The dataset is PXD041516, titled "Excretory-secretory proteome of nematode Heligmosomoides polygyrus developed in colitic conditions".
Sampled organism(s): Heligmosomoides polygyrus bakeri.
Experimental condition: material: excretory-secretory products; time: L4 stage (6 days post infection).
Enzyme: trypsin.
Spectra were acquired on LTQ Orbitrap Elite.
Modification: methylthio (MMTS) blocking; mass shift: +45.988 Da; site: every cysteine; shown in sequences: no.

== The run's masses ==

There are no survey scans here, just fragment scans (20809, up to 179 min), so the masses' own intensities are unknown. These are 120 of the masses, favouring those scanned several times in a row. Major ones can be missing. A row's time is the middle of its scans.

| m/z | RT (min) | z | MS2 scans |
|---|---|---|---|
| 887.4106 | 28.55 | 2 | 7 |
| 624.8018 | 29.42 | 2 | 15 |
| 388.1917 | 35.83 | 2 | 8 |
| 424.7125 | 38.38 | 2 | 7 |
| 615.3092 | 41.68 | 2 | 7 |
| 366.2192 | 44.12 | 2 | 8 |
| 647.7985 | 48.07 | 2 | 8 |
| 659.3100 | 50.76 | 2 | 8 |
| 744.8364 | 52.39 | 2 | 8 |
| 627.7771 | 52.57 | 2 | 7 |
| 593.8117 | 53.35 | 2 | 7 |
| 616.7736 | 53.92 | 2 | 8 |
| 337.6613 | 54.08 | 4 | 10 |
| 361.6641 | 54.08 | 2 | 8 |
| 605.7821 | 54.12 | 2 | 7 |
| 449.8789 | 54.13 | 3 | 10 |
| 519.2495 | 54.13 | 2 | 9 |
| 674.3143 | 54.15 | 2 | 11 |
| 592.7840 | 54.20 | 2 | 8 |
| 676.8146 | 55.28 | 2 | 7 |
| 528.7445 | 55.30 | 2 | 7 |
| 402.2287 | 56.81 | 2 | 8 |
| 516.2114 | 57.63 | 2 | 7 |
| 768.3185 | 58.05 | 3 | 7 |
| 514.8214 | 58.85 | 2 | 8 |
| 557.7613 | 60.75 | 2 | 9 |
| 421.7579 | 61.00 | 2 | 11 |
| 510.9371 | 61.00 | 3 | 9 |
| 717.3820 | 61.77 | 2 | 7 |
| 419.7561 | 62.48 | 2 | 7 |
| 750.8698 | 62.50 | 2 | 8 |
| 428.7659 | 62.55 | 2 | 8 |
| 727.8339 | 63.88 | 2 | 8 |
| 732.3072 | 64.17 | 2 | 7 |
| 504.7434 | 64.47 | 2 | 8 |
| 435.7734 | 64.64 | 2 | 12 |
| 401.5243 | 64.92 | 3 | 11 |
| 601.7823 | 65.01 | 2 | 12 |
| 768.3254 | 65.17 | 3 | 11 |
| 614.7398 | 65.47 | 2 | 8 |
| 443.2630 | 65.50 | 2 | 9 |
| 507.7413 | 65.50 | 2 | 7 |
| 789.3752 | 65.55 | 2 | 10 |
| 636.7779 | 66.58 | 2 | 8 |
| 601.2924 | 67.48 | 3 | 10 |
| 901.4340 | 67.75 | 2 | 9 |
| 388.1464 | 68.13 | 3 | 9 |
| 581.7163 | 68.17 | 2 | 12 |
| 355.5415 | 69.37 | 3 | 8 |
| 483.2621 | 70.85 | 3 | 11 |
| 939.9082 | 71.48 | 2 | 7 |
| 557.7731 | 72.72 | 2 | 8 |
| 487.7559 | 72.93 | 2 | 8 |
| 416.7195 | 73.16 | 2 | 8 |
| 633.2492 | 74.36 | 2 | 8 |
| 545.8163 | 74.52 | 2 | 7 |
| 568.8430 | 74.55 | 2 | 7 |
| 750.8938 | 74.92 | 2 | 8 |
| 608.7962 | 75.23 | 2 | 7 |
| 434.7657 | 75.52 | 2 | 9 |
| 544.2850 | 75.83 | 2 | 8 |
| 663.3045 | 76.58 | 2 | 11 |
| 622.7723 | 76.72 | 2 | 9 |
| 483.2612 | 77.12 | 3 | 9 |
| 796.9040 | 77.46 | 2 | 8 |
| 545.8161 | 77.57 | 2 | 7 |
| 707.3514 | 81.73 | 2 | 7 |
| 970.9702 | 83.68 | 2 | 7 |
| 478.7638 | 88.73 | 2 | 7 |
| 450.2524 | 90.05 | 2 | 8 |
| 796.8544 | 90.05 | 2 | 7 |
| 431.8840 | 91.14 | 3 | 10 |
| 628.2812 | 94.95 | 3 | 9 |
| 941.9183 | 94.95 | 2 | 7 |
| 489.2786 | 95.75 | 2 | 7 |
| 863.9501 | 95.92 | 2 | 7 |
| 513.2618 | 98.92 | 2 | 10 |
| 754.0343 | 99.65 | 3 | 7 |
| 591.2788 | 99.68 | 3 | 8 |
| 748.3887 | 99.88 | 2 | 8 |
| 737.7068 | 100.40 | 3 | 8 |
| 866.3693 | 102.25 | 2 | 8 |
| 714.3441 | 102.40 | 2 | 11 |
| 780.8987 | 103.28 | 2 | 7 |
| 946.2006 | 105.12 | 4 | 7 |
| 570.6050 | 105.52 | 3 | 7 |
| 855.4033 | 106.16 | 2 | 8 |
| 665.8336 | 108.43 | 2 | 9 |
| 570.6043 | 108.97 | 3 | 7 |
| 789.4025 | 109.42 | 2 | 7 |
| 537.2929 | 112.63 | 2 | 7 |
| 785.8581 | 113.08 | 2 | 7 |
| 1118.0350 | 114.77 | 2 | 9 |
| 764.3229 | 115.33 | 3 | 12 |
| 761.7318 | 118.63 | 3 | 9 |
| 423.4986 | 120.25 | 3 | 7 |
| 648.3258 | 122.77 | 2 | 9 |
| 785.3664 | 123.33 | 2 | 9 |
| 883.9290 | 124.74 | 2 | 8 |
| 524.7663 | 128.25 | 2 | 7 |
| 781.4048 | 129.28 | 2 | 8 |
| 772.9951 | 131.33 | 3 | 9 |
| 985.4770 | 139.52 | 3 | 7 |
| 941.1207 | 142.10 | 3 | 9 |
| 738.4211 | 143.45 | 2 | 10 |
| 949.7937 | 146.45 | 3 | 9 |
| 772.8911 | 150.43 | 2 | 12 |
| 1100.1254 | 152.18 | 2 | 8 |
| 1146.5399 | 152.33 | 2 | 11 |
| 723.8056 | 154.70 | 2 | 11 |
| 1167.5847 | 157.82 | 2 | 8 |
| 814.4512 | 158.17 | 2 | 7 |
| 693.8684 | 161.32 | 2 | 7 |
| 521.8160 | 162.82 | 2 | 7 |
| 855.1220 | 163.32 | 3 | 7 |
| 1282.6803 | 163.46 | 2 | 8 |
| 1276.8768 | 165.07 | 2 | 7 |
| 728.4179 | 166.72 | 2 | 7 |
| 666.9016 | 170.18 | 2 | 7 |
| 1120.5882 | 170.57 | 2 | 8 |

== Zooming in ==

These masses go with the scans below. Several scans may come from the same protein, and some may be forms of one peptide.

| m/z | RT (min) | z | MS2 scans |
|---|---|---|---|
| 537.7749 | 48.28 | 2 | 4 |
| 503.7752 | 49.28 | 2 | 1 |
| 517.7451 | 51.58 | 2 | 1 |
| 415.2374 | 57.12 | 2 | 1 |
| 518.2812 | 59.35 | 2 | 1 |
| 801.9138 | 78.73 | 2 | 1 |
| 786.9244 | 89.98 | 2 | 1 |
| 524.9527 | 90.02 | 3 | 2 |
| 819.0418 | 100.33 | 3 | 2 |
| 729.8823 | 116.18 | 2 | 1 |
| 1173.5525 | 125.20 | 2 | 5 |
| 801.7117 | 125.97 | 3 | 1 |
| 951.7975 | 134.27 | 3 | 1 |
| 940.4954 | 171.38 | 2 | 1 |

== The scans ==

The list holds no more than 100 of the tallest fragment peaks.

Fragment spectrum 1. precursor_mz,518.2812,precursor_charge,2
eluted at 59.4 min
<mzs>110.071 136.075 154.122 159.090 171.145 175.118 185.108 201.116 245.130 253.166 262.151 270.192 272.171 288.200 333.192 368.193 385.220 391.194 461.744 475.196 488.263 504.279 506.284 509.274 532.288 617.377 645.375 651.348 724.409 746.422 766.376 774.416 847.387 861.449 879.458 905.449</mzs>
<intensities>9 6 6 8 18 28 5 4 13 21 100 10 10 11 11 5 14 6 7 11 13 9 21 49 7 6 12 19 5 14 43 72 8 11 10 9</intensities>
Top hit: LRDFIESR - confident
From: Sulfhydryl oxidase (HPBE_LOCUS15787, A0A183G339)
Matched peaks: 262.151 y2, 774.416 b6, 509.274 parent-H2O^2+, 766.376 y6, 175.118 y1, 253.166 b2-NH3, 651.348 y5, 746.422 a6, 385.220 b3, 645.375 b5, 861.449 b7, 270.192 b2, 504.279 y4, 905.449 y7-NH3, 532.288 b4, 461.744 y7^2+, 391.194 y3, 617.377 a5, 368.193 b3-NH3

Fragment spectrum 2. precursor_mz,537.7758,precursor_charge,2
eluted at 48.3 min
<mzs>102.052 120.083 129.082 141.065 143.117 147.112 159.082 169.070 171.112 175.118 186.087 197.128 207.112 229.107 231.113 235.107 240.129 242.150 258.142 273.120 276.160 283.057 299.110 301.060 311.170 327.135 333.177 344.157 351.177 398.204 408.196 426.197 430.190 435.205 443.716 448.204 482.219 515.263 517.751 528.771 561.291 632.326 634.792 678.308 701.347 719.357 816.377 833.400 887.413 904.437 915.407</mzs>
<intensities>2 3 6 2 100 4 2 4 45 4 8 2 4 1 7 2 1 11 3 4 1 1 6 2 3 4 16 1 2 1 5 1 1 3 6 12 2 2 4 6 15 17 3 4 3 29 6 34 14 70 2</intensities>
Top hit: GIANSALDGEK - leaning
Matched peaks: 143.117 a2, 904.437 y9, 171.112 b2, 833.400 y8, 719.357 y7, 632.326 y6, 333.177 y3, 561.291 y5, 887.413 y9-NH3, 448.204 y4, 242.150 b3, 186.087 internal AN, 528.771 parent-H2O^2+, 443.716 y9-H2O^2+, 816.377 y8-NH3, 408.196 y8-H2O^2+, 147.112 y1, 273.120 internal ANS, 258.142 y2-H2O, 701.347 y7-H2O, 351.177 y7-H2O^2+, 426.197 b5-NH3, 344.157 internal ANSA, 430.190 y4-H2O

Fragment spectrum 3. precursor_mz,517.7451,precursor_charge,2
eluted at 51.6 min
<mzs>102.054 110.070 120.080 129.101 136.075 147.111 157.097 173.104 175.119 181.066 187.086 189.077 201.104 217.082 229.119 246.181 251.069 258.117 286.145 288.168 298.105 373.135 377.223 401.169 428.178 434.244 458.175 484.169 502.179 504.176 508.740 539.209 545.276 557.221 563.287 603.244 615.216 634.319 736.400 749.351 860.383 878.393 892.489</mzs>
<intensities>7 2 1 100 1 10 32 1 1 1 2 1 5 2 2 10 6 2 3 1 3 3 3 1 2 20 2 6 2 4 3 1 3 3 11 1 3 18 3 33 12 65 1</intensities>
Top hit: GVEDAEGMVK - confident
From: EF-hand domain-containing protein (HPBE_LOCUS20847, A0A183GES0)
Matched peaks: 129.101 a2, 878.393 y8, 749.351 y7, 157.097 b2, 434.244 y4, 634.319 y6, 860.383 y8-H2O, 563.287 y5, 147.111 y1, 246.181 y2, 102.054 E immonium, 377.223 y3, 508.740 parent-H2O^2+, 545.276 y5-H2O, 373.135 internal DAEG, 229.119 internal VE, 401.169 b4

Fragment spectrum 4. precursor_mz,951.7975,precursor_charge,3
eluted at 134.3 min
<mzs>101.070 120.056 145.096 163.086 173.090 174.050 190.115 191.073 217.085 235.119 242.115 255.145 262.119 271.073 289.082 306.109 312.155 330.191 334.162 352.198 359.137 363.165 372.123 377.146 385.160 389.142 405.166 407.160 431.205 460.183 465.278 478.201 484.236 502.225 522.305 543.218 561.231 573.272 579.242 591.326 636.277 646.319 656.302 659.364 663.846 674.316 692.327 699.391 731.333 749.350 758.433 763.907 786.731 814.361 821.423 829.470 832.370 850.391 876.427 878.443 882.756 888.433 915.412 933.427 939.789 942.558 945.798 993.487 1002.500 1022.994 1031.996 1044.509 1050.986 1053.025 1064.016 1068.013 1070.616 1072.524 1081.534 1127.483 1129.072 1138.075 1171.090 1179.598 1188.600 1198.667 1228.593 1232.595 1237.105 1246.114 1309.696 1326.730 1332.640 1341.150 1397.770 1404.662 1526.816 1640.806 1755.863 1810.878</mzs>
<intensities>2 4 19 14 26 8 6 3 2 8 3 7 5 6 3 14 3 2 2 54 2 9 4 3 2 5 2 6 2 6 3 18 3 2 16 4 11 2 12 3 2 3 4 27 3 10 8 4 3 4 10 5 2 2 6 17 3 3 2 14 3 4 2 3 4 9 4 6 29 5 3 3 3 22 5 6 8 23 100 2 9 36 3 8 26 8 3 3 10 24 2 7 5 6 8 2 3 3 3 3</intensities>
Top hit: TAW(+3.99)DTLGTTFNDEAQQQLAVHGLPHV - fairly confident
From: GLOBIN domain-containing protein (HPBE_LOCUS7986, A0A183FL83)
Matched peaks: 1081.534 y20^2+, 352.198 y3, 1138.075 y21^2+, 1002.500 y18^2+, 659.364 y6, 173.090 b2, 1188.600 y22^2+, 1246.114 y23^2+, 1072.524 y20-H2O^2+, 1053.025 y19^2+, 145.096 a2, 478.201 b4, 829.470 y8, 522.305 y5, 878.443 y16^2+, 306.109 internal W(+3.99)D, 579.242 b5, 561.231 b5-H2O, 758.433 y7, 674.316 b6-H2O, 1237.105 y23-H2O^2+, 363.165 b3, 942.558 y9, 1129.072 y21-H2O^2+, 1198.667 y11, 692.327 b6, 1070.616 y10, 235.119 internal PH, 1397.770 y13, 1179.598 y22-H2O^2+, 1326.730 y12, 255.145 y2, 407.160 internal W(+3.99)DT, 460.183 b4-H2O, 993.487 y18-H2O^2+, 821.423 y15^2+, 1341.150 y24^2+, 262.119 internal AW(+3.99), 1332.640 y24-NH3^2+, 763.907 y14^2+, 749.350 b7, 945.798 parent-H2O^3+, 699.391 y13^2+, 465.278 y4, 850.391 b8, 1044.509 y19-NH3^2+, 731.333 b7-H2O, 1526.816 y14, 377.146 internal AW(+3.99)D, 1755.863 y16, 591.326 y11-NH3^2+, 933.427 b9-H2O, 101.070 Q immonium, 1309.696 y12-NH3, 330.191 y6^2+

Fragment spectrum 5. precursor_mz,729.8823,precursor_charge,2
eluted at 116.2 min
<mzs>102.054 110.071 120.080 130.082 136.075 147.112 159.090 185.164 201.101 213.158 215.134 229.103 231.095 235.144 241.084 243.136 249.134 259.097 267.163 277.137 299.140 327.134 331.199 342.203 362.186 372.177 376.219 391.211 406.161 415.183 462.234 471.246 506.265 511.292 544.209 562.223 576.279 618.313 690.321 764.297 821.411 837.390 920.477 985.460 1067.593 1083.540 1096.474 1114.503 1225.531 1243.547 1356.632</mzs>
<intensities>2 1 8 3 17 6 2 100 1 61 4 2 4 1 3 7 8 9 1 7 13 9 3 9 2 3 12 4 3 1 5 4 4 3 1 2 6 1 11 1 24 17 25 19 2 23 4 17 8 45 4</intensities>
Top hit: VLYYVSEVDMLK - confident
From: Sulfhydryl oxidase (HPBE_LOCUS15787, A0A183G339)
Matched peaks: 185.164 a2, 213.158 b2, 920.477 y8, 821.411 y7, 1083.540 y9, 136.075 Y immonium, 299.140 internal YY-CO, 376.219 b3, 327.134 internal YY, 147.112 y1, 506.265 y4, 102.054 E immonium

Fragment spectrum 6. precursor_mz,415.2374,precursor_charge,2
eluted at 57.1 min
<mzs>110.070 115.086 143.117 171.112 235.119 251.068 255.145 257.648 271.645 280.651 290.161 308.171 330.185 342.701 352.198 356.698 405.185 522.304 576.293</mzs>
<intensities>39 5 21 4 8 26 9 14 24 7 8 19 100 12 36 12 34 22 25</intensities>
Against scan 4, the neutral mass is about 2023.91 Da lighter. The peaks in common include that scan's y2, y3, y5 and y6^2+.
Top hit: AVHGLPHV - confident
From: GLOBIN domain-containing protein (HPBE_LOCUS7986, A0A183FL83)
Matched peaks: 330.185 y6^2+, 110.070 H immonium, 352.198 y3, 522.304 y5, 143.117 a2, 308.171 b3, 356.698 b7^2+, 255.145 y2, 235.119 internal PH, 290.161 b3-H2O, 171.112 b2

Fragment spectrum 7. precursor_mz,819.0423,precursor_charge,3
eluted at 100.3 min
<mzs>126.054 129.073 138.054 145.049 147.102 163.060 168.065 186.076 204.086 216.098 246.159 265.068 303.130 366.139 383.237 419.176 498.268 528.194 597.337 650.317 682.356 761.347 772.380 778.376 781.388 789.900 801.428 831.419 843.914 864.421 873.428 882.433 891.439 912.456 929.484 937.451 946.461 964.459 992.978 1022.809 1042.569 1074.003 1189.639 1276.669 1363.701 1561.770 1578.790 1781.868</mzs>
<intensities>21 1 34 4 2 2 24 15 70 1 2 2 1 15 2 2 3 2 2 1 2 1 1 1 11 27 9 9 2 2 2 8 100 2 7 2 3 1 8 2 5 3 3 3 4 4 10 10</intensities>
Top hit: no peptide assigned

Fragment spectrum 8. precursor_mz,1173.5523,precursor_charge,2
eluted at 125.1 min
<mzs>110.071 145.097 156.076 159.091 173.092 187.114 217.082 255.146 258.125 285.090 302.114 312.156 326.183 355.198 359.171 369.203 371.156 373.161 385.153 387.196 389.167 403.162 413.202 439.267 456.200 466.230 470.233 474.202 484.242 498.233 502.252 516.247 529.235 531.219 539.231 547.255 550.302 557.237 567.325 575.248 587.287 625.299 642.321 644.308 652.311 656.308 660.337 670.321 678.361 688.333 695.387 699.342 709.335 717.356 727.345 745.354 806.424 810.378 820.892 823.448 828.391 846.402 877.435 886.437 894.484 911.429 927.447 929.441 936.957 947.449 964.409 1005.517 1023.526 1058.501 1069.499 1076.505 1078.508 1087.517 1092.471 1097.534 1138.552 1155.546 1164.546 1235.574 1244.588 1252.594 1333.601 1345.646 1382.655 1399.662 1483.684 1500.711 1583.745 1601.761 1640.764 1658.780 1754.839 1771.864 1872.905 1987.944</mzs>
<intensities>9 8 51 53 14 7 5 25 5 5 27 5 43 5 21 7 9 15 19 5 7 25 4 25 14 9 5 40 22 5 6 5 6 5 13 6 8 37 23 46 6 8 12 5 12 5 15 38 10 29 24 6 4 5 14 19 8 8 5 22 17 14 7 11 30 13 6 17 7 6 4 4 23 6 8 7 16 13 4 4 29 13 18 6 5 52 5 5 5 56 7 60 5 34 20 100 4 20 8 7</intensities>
Top hit: TAWDTLGTTFNDEAQQQLAVH - confident
From: GLOBIN domain-containing protein (HPBE_LOCUS7986, A0A183FL83)
Matched peaks: 1658.780 y15, 1500.711 y13, 1399.662 y12, 159.091 W immonium, 1252.594 y11, 156.076 y1, 575.248 b5, 326.183 y3, 474.202 b4, 670.321 b6-H2O, 557.237 b5-H2O, 1601.761 y14, 894.484 y8, 688.333 b6, 1138.552 y10, 302.114 internal WD, 403.162 internal WDT, 255.146 y2, 439.267 y4, 695.387 y6, 567.325 y5, 1023.526 y9, 823.448 y7, 359.171 b3, 1771.864 y16, 1640.764 y15-H2O, 385.153 internal WDT-H2O, 745.354 b7, 1164.546 parent-H2O^2+, 828.391 b8-H2O, 929.441 b9-H2O, 1078.508 y19-H2O^2+, 660.337 a6, 846.402 b8, 727.345 b7-H2O, 173.092 b2, 1087.517 y19^2+, 886.437 y16^2+, 678.361 y6-NH3, 110.071 H immonium, 550.302 y5-NH3, 1872.905 y17, 806.424 y7-NH3, 145.097 a2, 1076.505 b10-H2O, 936.957 y17^2+, 1483.684 y13-NH3, 1987.944 y18, 1235.574 y11-NH3, 947.449 b9, 547.255 a5, 258.125 internal AW, 717.356 a7, 217.082 internal DT, 820.892 y15-H2O^2+, 516.247 internal WDTL, 1583.745 y14-H2O, 1005.517 y9-H2O, 1754.839 y16-NH3

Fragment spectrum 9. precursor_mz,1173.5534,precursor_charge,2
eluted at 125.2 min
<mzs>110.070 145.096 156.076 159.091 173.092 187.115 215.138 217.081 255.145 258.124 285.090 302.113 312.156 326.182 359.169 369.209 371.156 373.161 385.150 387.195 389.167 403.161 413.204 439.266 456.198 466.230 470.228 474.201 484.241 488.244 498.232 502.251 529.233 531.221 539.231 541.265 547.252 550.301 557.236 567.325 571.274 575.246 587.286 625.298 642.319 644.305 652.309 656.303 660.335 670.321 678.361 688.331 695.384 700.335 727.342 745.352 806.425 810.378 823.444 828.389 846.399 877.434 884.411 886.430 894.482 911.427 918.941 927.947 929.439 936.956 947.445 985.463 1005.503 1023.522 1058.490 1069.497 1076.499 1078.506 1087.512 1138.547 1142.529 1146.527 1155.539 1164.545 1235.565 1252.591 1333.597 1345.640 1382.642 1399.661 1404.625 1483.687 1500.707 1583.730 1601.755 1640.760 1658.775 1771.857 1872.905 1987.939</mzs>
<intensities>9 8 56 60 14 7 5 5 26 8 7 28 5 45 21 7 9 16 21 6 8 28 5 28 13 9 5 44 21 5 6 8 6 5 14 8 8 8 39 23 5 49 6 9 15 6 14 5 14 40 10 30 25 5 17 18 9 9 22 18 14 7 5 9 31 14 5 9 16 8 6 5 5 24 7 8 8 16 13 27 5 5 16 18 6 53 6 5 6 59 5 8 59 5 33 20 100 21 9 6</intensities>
The same precursor as scan 8 and at about the same time. Recurring here: scan 8's y14, y15, y16, y16^2+, y17, y17^2+, y18 and y19^2+.
Top hit: TAWDTLGTTFNDEAQQQLAVH - confident
From: GLOBIN domain-containing protein (HPBE_LOCUS7986, A0A183FL83)
Matched peaks: 1658.775 y15, 159.091 W immonium, 1500.707 y13, 1399.661 y12, 156.076 y1, 1252.591 y11, 575.246 b5, 326.182 y3, 474.201 b4, 670.321 b6-H2O, 557.236 b5-H2O, 1601.755 y14, 894.482 y8, 688.331 b6, 439.266 y4, 302.113 internal WD, 403.161 internal WDT, 1138.547 y10, 255.145 y2, 695.384 y6, 1023.522 y9, 567.325 y5, 823.444 y7, 359.169 b3, 385.150 internal WDT-H2O, 1771.857 y16, 1640.760 y15-H2O, 745.352 b7, 1164.545 parent-H2O^2+, 828.389 b8-H2O, 727.342 b7-H2O, 929.439 b9-H2O, 1078.506 y19-H2O^2+, 173.092 b2, 846.399 b8, 660.335 a6, 1087.512 y19^2+, 678.361 y6-NH3, 886.430 y16^2+, 927.947 y17-H2O^2+, 1872.905 y17, 110.070 H immonium, 1076.499 b10-H2O, 550.301 y5-NH3, 936.956 y17^2+, 547.252 a5, 145.096 a2, 258.124 internal AW, 1483.687 y13-NH3, 877.434 y16-H2O^2+, 947.445 b9, 1235.565 y11-NH3, 1987.939 y18, 1382.642 y12-NH3, 700.335 y12^2+, 985.463 y18-H2O^2+, 215.138 internal TL, 217.081 internal DT, 1005.503 y9-H2O

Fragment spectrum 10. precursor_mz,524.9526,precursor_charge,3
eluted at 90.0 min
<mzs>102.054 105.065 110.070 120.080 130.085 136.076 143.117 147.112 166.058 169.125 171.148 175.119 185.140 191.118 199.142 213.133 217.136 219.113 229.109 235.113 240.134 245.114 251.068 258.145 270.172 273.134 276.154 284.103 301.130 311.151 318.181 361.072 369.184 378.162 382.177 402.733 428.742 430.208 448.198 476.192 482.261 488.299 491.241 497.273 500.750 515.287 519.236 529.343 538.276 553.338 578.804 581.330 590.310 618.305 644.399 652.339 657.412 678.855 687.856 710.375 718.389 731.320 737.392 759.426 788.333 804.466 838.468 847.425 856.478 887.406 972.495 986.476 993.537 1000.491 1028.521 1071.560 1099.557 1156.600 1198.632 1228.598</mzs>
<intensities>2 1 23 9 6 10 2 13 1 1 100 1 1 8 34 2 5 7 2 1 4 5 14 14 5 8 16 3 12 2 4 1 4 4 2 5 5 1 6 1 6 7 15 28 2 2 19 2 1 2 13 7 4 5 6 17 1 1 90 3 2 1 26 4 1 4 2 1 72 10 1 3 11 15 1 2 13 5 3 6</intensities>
Top hit: VVAFYHPDGVLVEK - confident
From: DUF4440 domain-containing protein (HPBE_LOCUS10279, A0A183FR50)
Matched peaks: 171.148 a2, 687.856 y12^2+, 856.478 y8, 199.142 b2, 497.273 y9^2+, 737.392 y13^2+, 110.070 H immonium, 519.236 internal AFYH, 652.339 y11^2+, 276.154 y2, 258.145 y2-H2O, 147.112 y1, 578.804 y10^2+, 301.130 internal YH, 993.537 y9, 136.076 Y immonium, 120.080 F immonium, 273.134 internal YH-CO, 191.118 internal AF-CO, 219.113 internal AF, 581.330 internal PDGVLV, 644.399 y6, 448.198 internal FYH, 482.261 internal PDGVL, 130.085 y1-NH3, 428.742 y8^2+, 1156.600 y10, 759.426 y7, 318.181 internal VAF, 1198.632 b11, 986.476 b9, 102.054 E immonium, 382.177 internal AFY, 838.468 y8-H2O, 678.855 y12-H2O^2+

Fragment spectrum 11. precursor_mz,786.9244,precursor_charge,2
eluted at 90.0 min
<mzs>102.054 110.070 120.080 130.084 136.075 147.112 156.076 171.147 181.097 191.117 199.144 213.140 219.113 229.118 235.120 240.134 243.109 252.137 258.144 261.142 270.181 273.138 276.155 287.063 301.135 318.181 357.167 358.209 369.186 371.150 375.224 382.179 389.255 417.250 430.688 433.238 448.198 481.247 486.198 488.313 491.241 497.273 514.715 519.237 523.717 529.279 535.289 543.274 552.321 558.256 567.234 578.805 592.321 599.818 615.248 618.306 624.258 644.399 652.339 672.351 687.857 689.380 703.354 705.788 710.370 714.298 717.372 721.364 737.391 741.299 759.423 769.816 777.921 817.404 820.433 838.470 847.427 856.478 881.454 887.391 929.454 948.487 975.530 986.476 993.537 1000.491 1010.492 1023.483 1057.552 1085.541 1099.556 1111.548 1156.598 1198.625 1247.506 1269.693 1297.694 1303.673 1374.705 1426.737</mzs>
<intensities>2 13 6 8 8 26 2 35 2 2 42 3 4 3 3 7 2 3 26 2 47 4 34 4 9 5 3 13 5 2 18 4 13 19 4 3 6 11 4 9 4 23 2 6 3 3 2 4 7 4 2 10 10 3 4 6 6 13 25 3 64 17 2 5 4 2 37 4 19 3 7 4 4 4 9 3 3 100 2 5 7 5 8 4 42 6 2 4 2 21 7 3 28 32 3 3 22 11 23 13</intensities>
The same neutral mass as scan 10, in a different charge state and at about the same time. The peaks in common include that scan's y8, y9, y9^2+, y10, y10^2+, y11^2+, y12^2+ and y13^2+.
Top hit: VVAFYHPDGVLVEK - confident
From: DUF4440 domain-containing protein (HPBE_LOCUS10279, A0A183FR50)
Matched peaks: 856.478 y8, 687.857 y12^2+, 270.181 b3, 993.537 y9, 199.144 b2, 717.372 b6, 171.147 a2, 276.155 y2, 1198.625 b11, 1156.598 y10, 147.112 y1, 258.144 y2-H2O, 652.339 y11^2+, 497.273 y9^2+, 1374.705 y12, 1297.694 b12, 1085.541 b10, 737.391 y13^2+, 417.250 b4, 375.224 y3, 689.380 a6, 389.255 a4, 1426.737 b13, 110.070 H immonium, 644.399 y6, 1303.673 y11, 481.247 internal VAFY, 578.805 y10^2+, 488.313 y4, 136.075 Y immonium, 975.530 y9-H2O, 130.084 y1-NH3, 929.454 b8, 759.423 y7, 120.080 F immonium, 519.237 internal AFYH, 448.198 internal FYH, 318.181 internal VAF, 777.921 parent-H2O^2+, 382.179 internal AFY, 986.476 b9, 543.274 b10^2+, 219.113 internal AF, 599.818 b11^2+, 235.120 internal HP, 838.470 y8-H2O, 229.118 internal VE, 1269.693 a12, 1057.552 a10, 191.117 internal AF-CO, 102.054 E immonium

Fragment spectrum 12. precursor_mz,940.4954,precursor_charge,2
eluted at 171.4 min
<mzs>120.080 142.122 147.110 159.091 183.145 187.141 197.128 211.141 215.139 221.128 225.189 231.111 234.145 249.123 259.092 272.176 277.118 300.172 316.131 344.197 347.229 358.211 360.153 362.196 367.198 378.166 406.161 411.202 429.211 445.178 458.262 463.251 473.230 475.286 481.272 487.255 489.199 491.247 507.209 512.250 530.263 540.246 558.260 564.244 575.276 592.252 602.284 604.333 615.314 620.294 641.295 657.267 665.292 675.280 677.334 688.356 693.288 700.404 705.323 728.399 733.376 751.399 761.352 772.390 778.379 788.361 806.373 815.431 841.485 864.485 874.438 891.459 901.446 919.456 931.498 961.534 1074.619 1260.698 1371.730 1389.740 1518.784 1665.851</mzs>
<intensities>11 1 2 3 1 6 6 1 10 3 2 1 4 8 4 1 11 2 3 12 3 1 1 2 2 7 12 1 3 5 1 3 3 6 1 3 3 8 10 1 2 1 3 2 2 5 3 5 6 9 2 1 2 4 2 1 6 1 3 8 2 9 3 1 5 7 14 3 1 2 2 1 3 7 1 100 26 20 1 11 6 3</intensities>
Top hit: ITFEEWLPIFEQLSK - confident
From: EF-hand domain-containing protein (HPBE_LOCUS20847, A0A183GES0)
Matched peaks: 961.534 y8, 1074.619 y9, 1260.698 y10, 806.373 b6, 344.197 b3-H2O, 406.161 internal FEE, 1389.740 y11, 277.118 internal FE, 120.080 F immonium, 507.209 internal TFEE, 215.139 b2, 751.399 y6, 620.294 b5, 249.123 internal TF, 491.247 b4, 728.399 internal PIFEQL, 919.456 b7, 378.166 internal TFE, 788.361 b6-H2O, 187.141 a2, 475.286 y4, 1518.784 y12, 197.128 b2-H2O, 615.314 internal PIFEQ, 604.333 y5, 778.379 a6, 259.092 internal EE, 234.145 y2, 159.091 W immonium, 221.128 internal TF-CO, 1665.851 y13, 602.284 b5-H2O, 429.211 internal EWL, 347.229 y3, 316.131 internal EW, 487.255 internal PIFE, 901.446 b7-H2O, 558.260 internal EEWL, 864.485 y7, 300.172 internal WL, 931.498 parent-H2O^2+, 481.272 y8^2+, 411.202 internal EWL-H2O, 358.211 internal PIF, 458.262 y4-NH3, 891.459 a7, 272.176 internal WL-CO, 1371.730 y11-H2O, 231.111 internal TF-H2O, 360.153 internal TFE-H2O

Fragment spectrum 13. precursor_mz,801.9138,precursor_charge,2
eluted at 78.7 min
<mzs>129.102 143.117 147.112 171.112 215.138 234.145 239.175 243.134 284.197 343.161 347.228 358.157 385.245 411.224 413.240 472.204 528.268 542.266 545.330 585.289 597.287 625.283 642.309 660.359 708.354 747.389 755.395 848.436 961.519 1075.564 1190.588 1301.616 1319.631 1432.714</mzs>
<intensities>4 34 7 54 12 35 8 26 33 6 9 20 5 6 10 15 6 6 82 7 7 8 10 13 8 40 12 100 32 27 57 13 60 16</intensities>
Top hit: AVIEDNLTSDPTISK - confident
From: Ground-like domain-containing protein (HPBE_LOCUS25409, A0A183GRU0)
Matched peaks: 848.436 y8, 545.330 y5, 1319.631 y12, 1190.588 y11, 171.112 b2, 747.389 y7, 234.145 y2, 143.117 a2, 284.197 b3, 961.519 y9, 1075.564 y10, 243.134 internal IE, 1432.714 y13, 472.204 internal IEDN, 660.359 y6, 1301.616 y12-H2O, 755.395 b7, 215.138 internal LT, 642.309 b6, 413.240 b4, 347.228 y3, 625.283 b6-NH3, 708.354 y13-NH3^2+, 147.112 y1, 528.268 b5, 343.161 internal DNL, 385.245 a4, 129.102 y1-H2O

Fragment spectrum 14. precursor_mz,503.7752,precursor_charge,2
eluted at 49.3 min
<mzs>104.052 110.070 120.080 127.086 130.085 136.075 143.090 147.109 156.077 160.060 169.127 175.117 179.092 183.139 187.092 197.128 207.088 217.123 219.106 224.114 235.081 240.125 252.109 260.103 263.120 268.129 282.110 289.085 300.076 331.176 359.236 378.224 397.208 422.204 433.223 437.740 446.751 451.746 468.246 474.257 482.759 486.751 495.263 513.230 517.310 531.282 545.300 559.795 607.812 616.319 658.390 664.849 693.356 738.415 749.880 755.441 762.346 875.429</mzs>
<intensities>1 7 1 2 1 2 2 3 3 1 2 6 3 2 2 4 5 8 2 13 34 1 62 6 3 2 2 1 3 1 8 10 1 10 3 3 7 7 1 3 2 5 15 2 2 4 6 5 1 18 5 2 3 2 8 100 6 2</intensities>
Top hit: NHPLADALR - confident
From: Sulfhydryl oxidase (HPBE_LOCUS15787, A0A183G339)
Matched peaks: 755.441 y7, 252.109 b2, 235.081 b2-NH3, 495.263 parent-NH3^2+, 224.114 a2, 378.224 y7^2+, 359.236 y3, 446.751 y8^2+, 110.070 H immonium, 175.117 y1, 545.300 y5, 658.390 y6, 738.415 y7-NH3, 397.208 internal PLAD, 468.246 internal PLADA

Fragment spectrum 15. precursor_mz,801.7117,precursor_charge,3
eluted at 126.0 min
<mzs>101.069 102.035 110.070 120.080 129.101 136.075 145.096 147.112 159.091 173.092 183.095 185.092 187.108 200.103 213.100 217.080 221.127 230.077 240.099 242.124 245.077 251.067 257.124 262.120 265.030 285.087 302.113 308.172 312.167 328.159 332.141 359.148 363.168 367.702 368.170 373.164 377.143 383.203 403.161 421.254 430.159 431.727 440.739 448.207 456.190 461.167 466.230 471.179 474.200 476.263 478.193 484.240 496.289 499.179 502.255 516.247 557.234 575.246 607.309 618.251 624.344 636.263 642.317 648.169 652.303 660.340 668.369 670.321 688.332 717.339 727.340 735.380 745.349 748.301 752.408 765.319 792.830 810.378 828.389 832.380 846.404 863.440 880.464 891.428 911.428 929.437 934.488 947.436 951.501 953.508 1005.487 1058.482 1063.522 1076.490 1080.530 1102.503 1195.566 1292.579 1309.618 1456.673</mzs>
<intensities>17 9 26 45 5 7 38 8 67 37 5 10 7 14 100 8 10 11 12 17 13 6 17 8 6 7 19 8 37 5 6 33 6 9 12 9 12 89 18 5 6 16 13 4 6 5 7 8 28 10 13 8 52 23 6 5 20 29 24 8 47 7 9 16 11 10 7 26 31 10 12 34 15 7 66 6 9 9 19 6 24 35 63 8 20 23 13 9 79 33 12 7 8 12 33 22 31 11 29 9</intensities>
Against scan 9, this peptide measures about 57.02 Da heavier. Shared peaks include that scan's b2, b4, b5, b6, b7, b8 and b9. Shifted by that mass: scan 9's y1 to 213.100 (y2 here), y2 to 312.167 (y3 here), y3 to 383.203 (y4 here), y4 to 496.289 (y5 here), y5 to 624.344 (y6 here).
Top hit: TAWDTLGTTFNDEAQQQLAVHG - confident
From: GLOBIN domain-containing protein (HPBE_LOCUS7986, A0A183FL83)
Matched peaks: 213.100 y2, 383.203 y4, 951.501 y9, 159.091 W immonium, 752.408 y7, 880.464 y8, 496.289 y5, 624.344 y6, 120.080 F immonium, 145.096 a2, 173.092 b2, 312.167 y3, 863.440 y8-NH3, 735.380 y7-NH3, 1080.530 y10, 1195.566 y11, 688.332 b6, 575.246 b5, 1309.618 y12, 474.200 b4, 670.321 b6-H2O, 110.070 H immonium, 846.404 b8, 607.309 y6-NH3, 929.437 b9-H2O, 557.234 b5-H2O, 302.113 internal WD, 828.389 b8-H2O, 403.161 internal WDT, 257.124 internal QQ, 745.349 b7, 200.103 internal AQ, 440.739 y8^2+, 245.077 internal DE, 934.488 y9-NH3, 478.193 internal TFND, 727.340 b7-H2O, 1076.490 b10-H2O, 377.143 internal FND, 230.077 internal ND, 1292.579 y12-NH3, 660.340 a6, 476.263 y9^2+, 947.436 b9, 1456.673 y13, 1063.522 y10-NH3, 262.120 internal FN, 217.080 internal DT, 308.172 internal AVH, 363.168 internal TFN, 456.190 b4-H2O, 430.159 internal NDEA, 421.254 internal LAVH, 516.247 internal WDTL

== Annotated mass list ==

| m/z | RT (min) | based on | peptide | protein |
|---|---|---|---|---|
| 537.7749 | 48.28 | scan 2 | GIANSALDGEK (uncertain) | - |
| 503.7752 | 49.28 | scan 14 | NHPLADALR | Sulfhydryl oxidase (A0A183G339) |
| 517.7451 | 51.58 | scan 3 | GVEDAEGMVK | EF-hand domain-containing protein (A0A183GES0) |
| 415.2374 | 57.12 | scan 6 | AVHGLPHV | GLOBIN domain-containing protein (A0A183FL83) |
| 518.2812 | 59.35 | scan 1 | LRDFIESR | Sulfhydryl oxidase (A0A183G339) |
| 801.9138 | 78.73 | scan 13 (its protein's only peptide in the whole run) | AVIEDNLTSDPTISK | Ground-like domain-containing protein (A0A183GRU0) (rests on one peptide) |
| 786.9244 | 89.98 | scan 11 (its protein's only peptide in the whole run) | VVAFYHPDGVLVEK | DUF4440 domain-containing protein (A0A183FR50) (rests on one peptide) |
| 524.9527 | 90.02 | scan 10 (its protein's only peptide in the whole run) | VVAFYHPDGVLVEK | DUF4440 domain-containing protein (A0A183FR50) (rests on one peptide) |
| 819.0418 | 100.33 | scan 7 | unassigned | - |
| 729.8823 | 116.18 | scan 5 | VLYYVSEVDMLK | Sulfhydryl oxidase (A0A183G339) |
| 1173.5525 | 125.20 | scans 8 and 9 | TAWDTLGTTFNDEAQQQLAVH | GLOBIN domain-containing protein (A0A183FL83) |
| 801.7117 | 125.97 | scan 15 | TAWDTLGTTFNDEAQQQLAVHG | GLOBIN domain-containing protein (A0A183FL83) |
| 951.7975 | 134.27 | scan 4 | TAW(+3.99)DTLGTTFNDEAQQQLAVHGLPHV | GLOBIN domain-containing protein (A0A183FL83) |
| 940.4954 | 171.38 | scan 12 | ITFEEWLPIFEQLSK | EF-hand domain-containing protein (A0A183GES0) |

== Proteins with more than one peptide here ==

- Scans 1, 5 and 14: 3 peptides of Sulfhydryl oxidase (HPBE_LOCUS15787, A0A183G339). These scans cover residues 226-234, 301-312 and 378-385 of its 497 residues.
- Scans 3 and 12: 2 peptides of EF-hand domain-containing protein (HPBE_LOCUS20847, A0A183GES0). These scans cover residues 65-79 and 131-140 of its 157 residues.
- Scans 4, 6, 8, 9 and 15: 4 peptides of GLOBIN domain-containing protein (HPBE_LOCUS7986, A0A183FL83). These scans cover residues 123-148 of its 148 residues.